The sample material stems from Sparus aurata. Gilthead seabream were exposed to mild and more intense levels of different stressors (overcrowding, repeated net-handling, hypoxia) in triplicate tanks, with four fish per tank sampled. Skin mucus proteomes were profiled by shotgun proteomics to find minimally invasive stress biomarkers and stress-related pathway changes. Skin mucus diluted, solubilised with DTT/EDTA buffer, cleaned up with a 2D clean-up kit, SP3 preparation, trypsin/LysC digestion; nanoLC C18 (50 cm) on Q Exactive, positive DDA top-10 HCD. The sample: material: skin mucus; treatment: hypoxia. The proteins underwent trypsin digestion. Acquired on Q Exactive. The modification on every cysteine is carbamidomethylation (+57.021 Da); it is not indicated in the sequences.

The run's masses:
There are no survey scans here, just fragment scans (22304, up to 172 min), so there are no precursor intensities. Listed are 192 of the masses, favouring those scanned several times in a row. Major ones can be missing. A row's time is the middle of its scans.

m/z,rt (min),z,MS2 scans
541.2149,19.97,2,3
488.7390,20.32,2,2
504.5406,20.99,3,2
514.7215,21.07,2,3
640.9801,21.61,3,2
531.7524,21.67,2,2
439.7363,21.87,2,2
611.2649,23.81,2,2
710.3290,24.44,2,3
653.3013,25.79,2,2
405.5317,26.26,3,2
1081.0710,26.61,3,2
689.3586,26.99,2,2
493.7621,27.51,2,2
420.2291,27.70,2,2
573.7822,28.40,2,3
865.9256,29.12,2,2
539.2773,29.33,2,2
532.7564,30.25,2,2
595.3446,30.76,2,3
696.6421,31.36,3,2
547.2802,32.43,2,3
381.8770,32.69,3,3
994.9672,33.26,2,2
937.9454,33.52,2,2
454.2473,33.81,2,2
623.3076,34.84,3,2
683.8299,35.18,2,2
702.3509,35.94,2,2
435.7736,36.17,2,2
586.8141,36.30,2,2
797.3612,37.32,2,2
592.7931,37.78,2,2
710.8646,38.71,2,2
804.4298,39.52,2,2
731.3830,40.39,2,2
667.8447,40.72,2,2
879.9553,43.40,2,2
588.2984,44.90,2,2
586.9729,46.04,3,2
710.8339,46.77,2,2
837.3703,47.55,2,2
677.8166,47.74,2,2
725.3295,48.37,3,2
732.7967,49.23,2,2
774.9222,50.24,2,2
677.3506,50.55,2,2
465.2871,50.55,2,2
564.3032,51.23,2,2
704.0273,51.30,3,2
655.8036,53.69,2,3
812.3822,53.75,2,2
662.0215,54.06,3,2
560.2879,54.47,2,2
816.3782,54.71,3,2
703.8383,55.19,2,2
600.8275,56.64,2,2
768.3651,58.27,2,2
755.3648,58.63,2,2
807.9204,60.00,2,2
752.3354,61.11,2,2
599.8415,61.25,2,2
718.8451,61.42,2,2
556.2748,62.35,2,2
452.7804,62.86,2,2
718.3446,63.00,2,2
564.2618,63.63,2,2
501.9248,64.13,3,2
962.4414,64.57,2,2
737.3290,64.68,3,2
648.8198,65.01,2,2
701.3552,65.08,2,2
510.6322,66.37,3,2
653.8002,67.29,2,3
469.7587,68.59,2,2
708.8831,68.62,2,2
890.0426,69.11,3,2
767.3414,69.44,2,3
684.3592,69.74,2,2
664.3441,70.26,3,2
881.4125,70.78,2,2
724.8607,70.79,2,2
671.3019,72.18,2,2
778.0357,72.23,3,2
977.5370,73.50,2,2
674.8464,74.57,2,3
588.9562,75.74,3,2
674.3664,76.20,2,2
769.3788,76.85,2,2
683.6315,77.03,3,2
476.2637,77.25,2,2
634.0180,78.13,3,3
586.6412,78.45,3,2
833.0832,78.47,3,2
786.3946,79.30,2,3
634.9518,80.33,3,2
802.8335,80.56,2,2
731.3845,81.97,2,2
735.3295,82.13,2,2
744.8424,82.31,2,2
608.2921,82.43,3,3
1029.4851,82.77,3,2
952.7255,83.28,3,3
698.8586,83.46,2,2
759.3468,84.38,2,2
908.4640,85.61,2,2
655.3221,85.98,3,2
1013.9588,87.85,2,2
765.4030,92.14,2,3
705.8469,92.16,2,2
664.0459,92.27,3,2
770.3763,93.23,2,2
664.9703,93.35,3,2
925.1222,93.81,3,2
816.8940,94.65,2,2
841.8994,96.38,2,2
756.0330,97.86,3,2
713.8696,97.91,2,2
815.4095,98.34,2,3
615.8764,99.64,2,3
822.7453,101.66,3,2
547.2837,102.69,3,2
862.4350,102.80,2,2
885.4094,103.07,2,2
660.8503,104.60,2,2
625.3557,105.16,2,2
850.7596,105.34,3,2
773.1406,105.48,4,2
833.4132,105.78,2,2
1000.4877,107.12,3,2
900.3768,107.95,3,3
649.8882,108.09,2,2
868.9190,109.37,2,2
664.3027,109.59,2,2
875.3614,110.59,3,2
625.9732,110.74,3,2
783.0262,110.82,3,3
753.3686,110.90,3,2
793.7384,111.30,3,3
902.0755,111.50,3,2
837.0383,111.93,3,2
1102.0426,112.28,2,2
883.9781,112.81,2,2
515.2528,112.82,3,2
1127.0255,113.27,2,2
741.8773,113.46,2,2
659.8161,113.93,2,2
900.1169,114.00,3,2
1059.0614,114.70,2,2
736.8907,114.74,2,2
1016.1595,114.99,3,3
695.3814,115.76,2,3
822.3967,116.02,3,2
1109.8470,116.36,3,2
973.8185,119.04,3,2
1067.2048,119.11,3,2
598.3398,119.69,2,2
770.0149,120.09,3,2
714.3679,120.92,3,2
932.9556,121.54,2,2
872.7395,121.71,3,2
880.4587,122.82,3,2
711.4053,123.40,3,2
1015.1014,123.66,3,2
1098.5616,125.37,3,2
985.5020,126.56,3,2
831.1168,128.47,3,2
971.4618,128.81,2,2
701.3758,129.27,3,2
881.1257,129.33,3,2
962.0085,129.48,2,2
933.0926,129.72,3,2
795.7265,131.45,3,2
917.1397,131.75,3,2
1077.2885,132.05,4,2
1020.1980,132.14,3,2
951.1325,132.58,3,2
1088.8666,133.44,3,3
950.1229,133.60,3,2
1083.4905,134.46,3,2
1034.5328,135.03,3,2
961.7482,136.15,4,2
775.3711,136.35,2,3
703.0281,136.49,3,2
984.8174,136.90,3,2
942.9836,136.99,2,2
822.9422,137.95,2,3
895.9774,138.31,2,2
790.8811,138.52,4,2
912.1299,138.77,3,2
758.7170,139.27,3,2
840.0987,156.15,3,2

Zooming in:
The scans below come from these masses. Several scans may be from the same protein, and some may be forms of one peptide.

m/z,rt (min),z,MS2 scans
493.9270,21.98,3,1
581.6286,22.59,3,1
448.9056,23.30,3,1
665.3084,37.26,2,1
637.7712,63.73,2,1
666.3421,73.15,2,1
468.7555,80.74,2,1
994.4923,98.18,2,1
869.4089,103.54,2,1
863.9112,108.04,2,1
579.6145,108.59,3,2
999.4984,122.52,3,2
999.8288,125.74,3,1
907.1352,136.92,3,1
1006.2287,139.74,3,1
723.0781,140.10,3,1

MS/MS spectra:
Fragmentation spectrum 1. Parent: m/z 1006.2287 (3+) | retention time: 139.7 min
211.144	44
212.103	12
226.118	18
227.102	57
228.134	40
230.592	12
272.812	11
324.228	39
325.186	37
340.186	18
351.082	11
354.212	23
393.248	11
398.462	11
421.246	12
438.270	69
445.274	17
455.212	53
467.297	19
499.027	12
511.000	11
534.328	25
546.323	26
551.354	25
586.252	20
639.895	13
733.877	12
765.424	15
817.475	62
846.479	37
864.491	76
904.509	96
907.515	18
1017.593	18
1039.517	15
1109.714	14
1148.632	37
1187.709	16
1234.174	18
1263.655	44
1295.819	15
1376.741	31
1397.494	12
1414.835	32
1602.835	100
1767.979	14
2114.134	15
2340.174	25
Peak annotations:
y4	445.27
y5 +T	546.32
y8 +GTI	817.48
y9 +S	904.51
y10 +L	1017.59
y11 +M	1148.63
y12 +D	1263.66
y13 +I	1376.74
y15 +PE	1602.84
b2 +IN	228.13
b3 +P	325.19
b4 +L	438.27
b5 +L	551.35
b14	1414.84
b4-NH3	421.25
b5-NH3	534.33
int. PL	211.14
int. NP	212.10
int. PQ	226.12
int. PE	227.10
int. PLL	324.23
int. PEI	340.19
int. PQK	354.21
int. PEID	455.21
int. LPQK	467.30
int. PEIDM	586.25
Call: INPLLPQKPVAGSVPEIDMLSGTITGQLK
Estimated confidence: high
Source protein: 2-oxoadipate dehydrogenase complex component E1 (DHTKD1, A0A671UUT2)

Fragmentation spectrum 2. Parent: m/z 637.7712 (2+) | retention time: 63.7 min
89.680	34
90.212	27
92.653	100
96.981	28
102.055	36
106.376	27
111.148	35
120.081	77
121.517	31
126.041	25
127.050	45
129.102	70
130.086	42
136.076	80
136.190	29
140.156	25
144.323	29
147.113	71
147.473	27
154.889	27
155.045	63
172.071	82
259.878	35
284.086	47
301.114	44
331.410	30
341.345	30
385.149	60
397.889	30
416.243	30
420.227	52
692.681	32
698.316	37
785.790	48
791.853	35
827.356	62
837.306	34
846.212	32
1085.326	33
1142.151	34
Peak annotations:
y1 +K	147.11
y3 +CL	420.23
y5 +DY	698.32
y6 +E	827.36
b2 +GN	172.07
b3 +E	301.11
y1-H2O	129.10
y1-NH3	130.09
b2-NH3	155.05
b3-NH3	284.09
b7-H2O	837.31
imm. E	102.06
imm. F	120.08
imm. Y	136.08
Call: GNEFEDYCLK
Estimated confidence: very high
Source protein: RNA helicase (LOC115578451, A0A671Z2Y9)

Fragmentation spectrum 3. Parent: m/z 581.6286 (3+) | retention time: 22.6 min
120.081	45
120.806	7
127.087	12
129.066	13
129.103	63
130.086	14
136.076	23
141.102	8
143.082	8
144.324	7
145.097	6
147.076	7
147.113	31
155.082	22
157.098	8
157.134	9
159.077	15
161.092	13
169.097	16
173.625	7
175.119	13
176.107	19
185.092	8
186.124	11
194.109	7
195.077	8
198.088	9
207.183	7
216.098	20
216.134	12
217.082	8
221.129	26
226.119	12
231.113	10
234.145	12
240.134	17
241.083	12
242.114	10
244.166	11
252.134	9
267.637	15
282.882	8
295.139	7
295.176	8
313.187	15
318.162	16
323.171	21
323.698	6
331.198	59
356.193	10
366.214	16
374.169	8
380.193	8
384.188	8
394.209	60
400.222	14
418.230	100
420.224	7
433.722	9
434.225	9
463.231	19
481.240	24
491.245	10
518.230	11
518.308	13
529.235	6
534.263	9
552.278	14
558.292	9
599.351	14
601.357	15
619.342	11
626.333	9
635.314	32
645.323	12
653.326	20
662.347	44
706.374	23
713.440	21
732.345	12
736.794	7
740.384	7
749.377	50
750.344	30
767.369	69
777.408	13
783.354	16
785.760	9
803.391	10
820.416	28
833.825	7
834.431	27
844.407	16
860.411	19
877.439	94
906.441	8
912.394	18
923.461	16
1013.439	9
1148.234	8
Peak annotations: no ion series assigned
Call: not identified

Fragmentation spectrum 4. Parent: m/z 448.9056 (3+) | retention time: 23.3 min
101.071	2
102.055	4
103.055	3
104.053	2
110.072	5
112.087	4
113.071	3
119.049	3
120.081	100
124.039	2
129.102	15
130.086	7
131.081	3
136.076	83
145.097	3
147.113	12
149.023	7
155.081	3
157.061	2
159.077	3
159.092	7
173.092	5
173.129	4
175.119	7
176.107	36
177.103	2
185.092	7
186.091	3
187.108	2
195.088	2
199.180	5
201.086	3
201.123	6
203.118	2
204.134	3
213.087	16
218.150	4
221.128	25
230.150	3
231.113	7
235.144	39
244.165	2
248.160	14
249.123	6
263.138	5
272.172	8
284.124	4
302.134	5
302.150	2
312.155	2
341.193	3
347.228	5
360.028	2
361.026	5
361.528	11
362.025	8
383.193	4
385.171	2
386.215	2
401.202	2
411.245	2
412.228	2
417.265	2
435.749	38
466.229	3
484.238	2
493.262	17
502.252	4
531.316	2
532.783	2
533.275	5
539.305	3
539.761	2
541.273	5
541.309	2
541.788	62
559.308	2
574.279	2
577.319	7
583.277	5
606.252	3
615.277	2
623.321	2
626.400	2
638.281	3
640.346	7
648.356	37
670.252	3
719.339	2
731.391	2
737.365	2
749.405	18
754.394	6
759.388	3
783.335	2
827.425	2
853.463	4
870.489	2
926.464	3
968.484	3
Peak annotations:
y1 +R	175.12
y2 +P	272.17
y6^2	386.22
y7 +V	870.49
y7^2	435.75
y8^2 +D	493.26
y9^2 +P	541.79
y9^3	361.53
y10^2 +Y	623.32
b2 +VY	263.14
y3-NH3	411.25
y4-NH3	539.31
y5-NH3	640.35
y6-NH3	754.39
y7-NH3	853.46
y8-NH3	968.48
y9-H2O^2	532.78
y9-NH3^2	533.28
a2	235.14
int. PDV	312.16
imm. Q	101.07
imm. R-NH3	112.09
imm. Y	136.08
Call: VYPDVNTQRPR
Estimated confidence: very high
Source protein: non-specific serine/threonine protein kinase (LOC115567553, A0A671TXX3)

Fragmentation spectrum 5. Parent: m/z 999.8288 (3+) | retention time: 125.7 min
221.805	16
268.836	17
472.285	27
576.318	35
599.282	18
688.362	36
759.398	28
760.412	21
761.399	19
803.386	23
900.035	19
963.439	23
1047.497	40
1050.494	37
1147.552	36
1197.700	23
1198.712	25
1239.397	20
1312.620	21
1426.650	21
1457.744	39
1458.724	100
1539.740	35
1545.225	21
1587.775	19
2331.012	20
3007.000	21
Peak annotations:
y4	472.29
y6 +TD	688.36
y7 +N(+0.98)	803.39
y10 +ALC	1147.55
y13 +PTI	1458.72
b9	963.44
b10 +S	1050.49
b12 +YV	1312.62
b13 +N	1426.65
b14 +I	1539.74
Call: ADHQPLTEASYVNIPTIALCN(+0.98)TDSPLR
Estimated confidence: high
Source protein: Small ribosomal subunit protein uS2 (rpsa, Q4QY71)

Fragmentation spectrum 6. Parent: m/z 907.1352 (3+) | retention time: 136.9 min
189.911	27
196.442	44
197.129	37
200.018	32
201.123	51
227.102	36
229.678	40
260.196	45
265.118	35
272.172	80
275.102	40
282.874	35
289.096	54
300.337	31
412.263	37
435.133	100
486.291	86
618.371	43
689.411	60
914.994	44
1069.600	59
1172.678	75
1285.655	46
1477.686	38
Peak annotations:
y2 +PR	272.17
y5 +AFK	618.37
y6 +A	689.41
y11	1172.68
y17^2	914.99
y20^2 +PVL	1069.60
b2-H2O	275.10
b3-H2O	435.13
a2	265.12
int. PV	197.13
int. CQ	289.10
Call: EYCQPVLTEGQLQGEALLAAFKPR selected as M+1
Estimated confidence: high
Source protein: Gigaxonin (GAN, A0A671XRK4)

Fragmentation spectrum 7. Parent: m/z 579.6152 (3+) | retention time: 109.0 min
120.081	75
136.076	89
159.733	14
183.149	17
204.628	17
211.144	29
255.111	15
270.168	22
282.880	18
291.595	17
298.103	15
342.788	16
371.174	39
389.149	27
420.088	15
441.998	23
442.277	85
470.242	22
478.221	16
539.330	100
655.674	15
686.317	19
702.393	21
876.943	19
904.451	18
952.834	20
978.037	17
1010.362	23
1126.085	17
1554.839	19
Peak annotations:
y4	442.28
y5 +P	539.33
y5^2	270.17
y6 +Y	702.39
y8 +SD	904.45
b2 +PL	211.14
b3 +C	371.17
b4 +V	470.24
b6 +ES	686.32
a2	183.15
int. CVE	389.15
imm. F	120.08
imm. Y	136.08
Call: PLCVESFSDYPPLGR
Estimated confidence: high
Source protein: Elongation factor 1-alpha (LOC115578801, A0A671YTW0)

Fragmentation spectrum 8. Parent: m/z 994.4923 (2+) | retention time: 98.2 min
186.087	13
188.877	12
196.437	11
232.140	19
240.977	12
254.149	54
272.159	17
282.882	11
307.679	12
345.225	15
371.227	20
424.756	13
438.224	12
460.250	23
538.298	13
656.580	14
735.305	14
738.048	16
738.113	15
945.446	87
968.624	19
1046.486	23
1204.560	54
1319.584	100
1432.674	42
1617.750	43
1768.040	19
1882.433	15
Peak annotations:
y2 +GR	232.14
y3 +I	345.23
y4 +D	460.25
y6 +CD	735.31
y8 +PI	945.45
y9 +T	1046.49
y11 +GT	1204.56
y12 +N(+0.98)	1319.58
y13 +L	1432.67
y15 +GQ	1617.75
b3 +ASL	272.16
b4 +V	371.23
b3-H2O	254.15
b6-H2O	538.30
int. GQ	186.09
Call: ASLVGQLN(+0.98)GTTPICDDIGR
Estimated confidence: very high
Source protein: Mitochondrial-processing peptidase subunit beta (UQCRC1, A0A671VLZ9)

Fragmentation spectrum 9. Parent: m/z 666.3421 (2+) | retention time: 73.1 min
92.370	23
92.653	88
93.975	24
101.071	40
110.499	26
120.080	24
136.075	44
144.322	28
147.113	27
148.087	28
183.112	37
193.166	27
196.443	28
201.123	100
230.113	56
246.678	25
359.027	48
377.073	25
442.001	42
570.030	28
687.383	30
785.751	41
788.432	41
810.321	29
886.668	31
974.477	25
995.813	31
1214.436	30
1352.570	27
Peak annotations:
y1 +K	147.11
y6	687.38
y7 +T	788.43
b2 +TQ	230.11
imm. Q	101.07
Call: TQQWTGLCPLK
Estimated confidence: high
Source protein: Gigaxonin (GAN, A0A671XRK4)

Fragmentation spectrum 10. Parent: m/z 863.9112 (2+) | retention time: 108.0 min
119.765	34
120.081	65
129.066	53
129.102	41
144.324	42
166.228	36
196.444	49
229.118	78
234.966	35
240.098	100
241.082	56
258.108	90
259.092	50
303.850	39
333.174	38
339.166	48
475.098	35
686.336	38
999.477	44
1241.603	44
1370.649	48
Peak annotations:
y3 +DAK	333.17
y8	999.48
y10 +EI	1241.60
y11 +E	1370.65
b2 +EQ	258.11
y1-H2O	129.10
b2-H2O	240.10
b2-NH3	241.08
b3-H2O	339.17
int. VE	229.12
int. EE	259.09
imm. F	120.08
Call: EQVEEINELFYDAK
Estimated confidence: high
Source protein: RuvB-like helicase (RUVBL1, A0A671W2D9)

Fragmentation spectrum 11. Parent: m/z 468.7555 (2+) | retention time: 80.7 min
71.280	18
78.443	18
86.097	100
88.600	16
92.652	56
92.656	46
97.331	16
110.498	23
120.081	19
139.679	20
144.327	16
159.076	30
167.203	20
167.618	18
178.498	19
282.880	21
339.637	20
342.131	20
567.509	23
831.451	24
Peak annotations: no ion series assigned
Call: none found

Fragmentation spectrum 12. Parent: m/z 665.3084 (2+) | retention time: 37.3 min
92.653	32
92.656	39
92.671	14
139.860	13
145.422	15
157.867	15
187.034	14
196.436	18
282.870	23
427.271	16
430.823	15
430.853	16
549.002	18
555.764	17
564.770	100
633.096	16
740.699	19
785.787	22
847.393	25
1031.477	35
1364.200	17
Peak annotations:
y7	847.39
y9 +PS	1031.48
y10^2 +P	564.77
y10-H2O^2	555.76
Call: NSPPSPESMEVR
Estimated confidence: high
Source protein: Neurobeachin (LRBA, A0A671U652)

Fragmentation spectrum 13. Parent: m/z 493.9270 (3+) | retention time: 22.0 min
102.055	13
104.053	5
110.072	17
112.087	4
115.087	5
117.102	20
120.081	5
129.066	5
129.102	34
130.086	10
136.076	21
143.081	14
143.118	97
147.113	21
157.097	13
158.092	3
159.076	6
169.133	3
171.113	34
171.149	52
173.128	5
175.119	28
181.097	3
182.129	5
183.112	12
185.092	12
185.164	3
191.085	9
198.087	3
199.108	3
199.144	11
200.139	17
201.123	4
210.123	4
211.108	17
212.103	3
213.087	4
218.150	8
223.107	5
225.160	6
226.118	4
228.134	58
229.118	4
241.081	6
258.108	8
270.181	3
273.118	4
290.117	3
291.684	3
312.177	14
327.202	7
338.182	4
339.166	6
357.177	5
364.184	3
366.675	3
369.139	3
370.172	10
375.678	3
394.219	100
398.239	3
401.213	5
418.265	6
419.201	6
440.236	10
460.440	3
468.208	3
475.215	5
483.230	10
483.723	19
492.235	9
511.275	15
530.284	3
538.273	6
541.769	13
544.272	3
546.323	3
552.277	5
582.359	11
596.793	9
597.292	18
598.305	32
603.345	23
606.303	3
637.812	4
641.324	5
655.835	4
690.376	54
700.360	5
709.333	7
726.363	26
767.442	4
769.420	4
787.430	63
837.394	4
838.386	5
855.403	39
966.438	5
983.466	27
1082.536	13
Peak annotations:
y1 +R	175.12
y2 +H	312.18
y3 +Q	440.24
y4 +A	511.28
y5 +S	598.31
y6 +Q	726.36
y7 +E	855.40
y8 +Q	983.47
y8^2	492.24
y9 +V	1082.54
y9^2	541.77
b2 +GI	171.11
b3 +V	270.18
b4 +Q	398.24
y1-NH3	158.09
y6-NH3	709.33
y7-H2O	837.39
y7-NH3	838.39
y7-H2O^2	419.20
y8-NH3	966.44
y8-H2O^2	483.23
y8-NH3^2	483.72
y10-H2O^2	596.79
y10-NH3^2	597.29
a2	143.12
int. VQV	327.20
int. VQE-H2O	339.17
int. VQE	357.18
imm. E	102.06
imm. H	110.07
imm. R-NH3	112.09
Call: GIVQVQEQSAQHR
Estimated confidence: very high
Source protein: TBC1 domain family member 23 (TBC1D23, A0A671W6L2)

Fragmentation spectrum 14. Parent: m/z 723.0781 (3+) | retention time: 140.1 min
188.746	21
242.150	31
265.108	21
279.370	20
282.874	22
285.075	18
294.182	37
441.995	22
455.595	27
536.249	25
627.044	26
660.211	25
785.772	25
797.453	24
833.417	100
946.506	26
Peak annotations:
y4	536.25
y7 +PTV	833.42
y8 +L	946.51
b2 +LQ	242.15
b8	797.45
Call: LQGLNLSAPLTILPTVTCQK
Estimated confidence: high
Source protein: Cystathionine beta-synthase (CBS, A0A671XCX4)

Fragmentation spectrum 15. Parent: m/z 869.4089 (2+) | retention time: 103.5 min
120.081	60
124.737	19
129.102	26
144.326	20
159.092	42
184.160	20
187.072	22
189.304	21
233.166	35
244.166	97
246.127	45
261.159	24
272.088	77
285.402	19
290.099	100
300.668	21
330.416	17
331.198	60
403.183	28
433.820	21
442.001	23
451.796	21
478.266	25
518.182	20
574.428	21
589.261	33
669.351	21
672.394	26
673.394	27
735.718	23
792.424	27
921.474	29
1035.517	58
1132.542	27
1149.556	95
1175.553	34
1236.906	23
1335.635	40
Peak annotations:
y2 +PK	244.17
y3 +S	331.20
y4 +F	478.27
y7 +NSL	792.42
y8 +E	921.47
y9 +N	1035.52
y10 +N	1149.56
y11 +W	1335.64
b3 +SSD	290.10
b4 +L	403.18
b5 +W	589.26
y1-H2O	129.10
b3-H2O	272.09
int. LF-CO	233.17
int. LF	261.16
imm. F	120.08
imm. W	159.09
Call: SSDLWNNENSLFSPK
Estimated confidence: very high
Source protein: Thymopoietin a (tmpoa, A0A671V601)

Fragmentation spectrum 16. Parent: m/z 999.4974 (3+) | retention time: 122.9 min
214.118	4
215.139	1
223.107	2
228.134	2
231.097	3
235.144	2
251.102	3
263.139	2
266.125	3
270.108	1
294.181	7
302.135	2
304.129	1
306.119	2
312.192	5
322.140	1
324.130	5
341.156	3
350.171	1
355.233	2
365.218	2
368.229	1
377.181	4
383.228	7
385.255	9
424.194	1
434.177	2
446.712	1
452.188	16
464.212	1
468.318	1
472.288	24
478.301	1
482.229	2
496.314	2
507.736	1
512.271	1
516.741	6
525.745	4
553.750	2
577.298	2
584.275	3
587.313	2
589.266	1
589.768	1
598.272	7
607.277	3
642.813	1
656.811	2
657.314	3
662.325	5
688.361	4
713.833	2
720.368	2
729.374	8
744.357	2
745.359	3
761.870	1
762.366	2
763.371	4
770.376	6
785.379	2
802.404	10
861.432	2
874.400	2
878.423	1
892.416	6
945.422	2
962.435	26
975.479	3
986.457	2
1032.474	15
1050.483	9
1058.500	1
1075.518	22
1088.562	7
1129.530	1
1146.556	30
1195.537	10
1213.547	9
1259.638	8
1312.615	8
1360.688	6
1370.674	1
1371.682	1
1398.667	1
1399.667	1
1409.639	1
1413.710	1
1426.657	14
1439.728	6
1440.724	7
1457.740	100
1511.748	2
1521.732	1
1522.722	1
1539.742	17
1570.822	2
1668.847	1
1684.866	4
Compared with scan 5, this peptide measures about 0.99 Da lighter. Shared peaks include that scan's b10, b12, b13, b14, y4 and y6. Shifted by that mass: that scan's y7 to 802.40, y10 to 1146.56, y13 to 1457.74.
Peak annotations:
y3 +PLR	385.26
y4 +S	472.29
y5 +D	587.31
y6 +T	688.36
y7 +N	802.40
y8 +C	962.44
y9 +L	1075.52
y10 +A	1146.56
y11 +I	1259.64
y12 +T	1360.69
y13 +P	1457.74
y13^2	729.37
y14 +I	1570.82
y15 +N	1684.87
b3 +ADH	324.13
b4 +Q	452.19
b6 +PL	662.33
b7 +T	763.37
b8 +E	892.42
b8^2	446.71
b9^2 +A	482.23
b10 +S	1050.48
b10^2	525.75
b11 +Y	1213.55
b11^2	607.28
b12 +V	1312.62
b12^2	656.81
b13 +N	1426.66
b13^2	713.83
b14 +I	1539.74
b14^2	770.38
y3-NH3	368.23
y4-NH3^2	228.13
y7-NH3	785.38
y9-NH3	1058.50
y10-NH3	1129.53
y13-H2O	1439.73
y13-NH3	1440.72
y13-H2O^2	720.37
b3-H2O	306.12
b4-H2O	434.18
b7-H2O	745.36
b8-H2O	874.40
b10-H2O	1032.47
b10-H2O^2	516.74
b11-H2O	1195.54
b11-H2O^2	598.27
b13-NH3	1409.64
b14-H2O	1521.73
b14-NH3	1522.72
a4	424.19
a13	1398.67
a14	1511.75
int. VN	214.12
int. LT	215.14
int. SY-CO	223.11
int. TE	231.10
int. YV-CO	235.14
int. SY	251.10
int. YV	263.14
int. HQ	266.13
int. PLT-H2O	294.18
int. TEA	302.14
int. ASY-H2O	304.13
int. PLT	312.19
int. ASY	322.14
int. SYV	350.17
int. YVN	377.18
int. PTIA	383.23
int. SYVN	464.21
int. PTIAL	496.31
int. PLTEA	512.27
b12^2+i	657.31
a13+i	1399.67
Call: ADHQPLTEASYVNIPTIALCNTDSPLR
Estimated confidence: very high
Source protein: Small ribosomal subunit protein uS2 (rpsa, Q4QY71)

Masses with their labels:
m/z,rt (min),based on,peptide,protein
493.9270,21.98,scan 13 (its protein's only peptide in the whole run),GIVQVQEQSAQHR,TBC1D23 (rests on one peptide)
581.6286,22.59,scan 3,unknown,-
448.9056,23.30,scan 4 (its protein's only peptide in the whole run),VYPDVNTQRPR,non-specific serine/threonine protein kinase (A0A671TXX3) (rests on one peptide)
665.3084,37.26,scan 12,NSPPSPESMEVR,LRBA
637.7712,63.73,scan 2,GNEFEDYCLK,RNA helicase (A0A671Z2Y9)
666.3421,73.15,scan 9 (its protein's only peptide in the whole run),TQQWTGLCPLK,GAN (rests on one peptide)
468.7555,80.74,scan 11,unknown,-
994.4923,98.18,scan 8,ASLVGQLN(+0.98)GTTPICDDIGR,UQCRC1
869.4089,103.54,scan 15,SSDLWNNENSLFSPK,tmpoa
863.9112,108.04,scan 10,EQVEEINELFYDAK,RUVBL1
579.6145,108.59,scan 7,PLCVESFSDYPPLGR,Elongation factor 1-alpha (A0A671YTW0)
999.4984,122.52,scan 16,ADHQPLTEASYVNIPTIALCNTDSPLR,rpsa
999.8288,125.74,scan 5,ADHQPLTEASYVNIPTIALCN(+0.98)TDSPLR,rpsa
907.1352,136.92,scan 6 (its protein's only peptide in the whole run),EYCQPVLTEGQLQGEALLAAFKPR selected as M+1,GAN (rests on one peptide)
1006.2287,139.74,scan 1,INPLLPQKPVAGSVPEIDMLSGTITGQLK,DHTKD1
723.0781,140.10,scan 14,LQGLNLSAPLTILPTVTCQK,CBS

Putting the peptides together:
- Scans 6 and 9: 2 peptides of Gigaxonin (GAN, A0A671XRK4). These scans cover residues 252-275 and 451-461 of its 602 residues.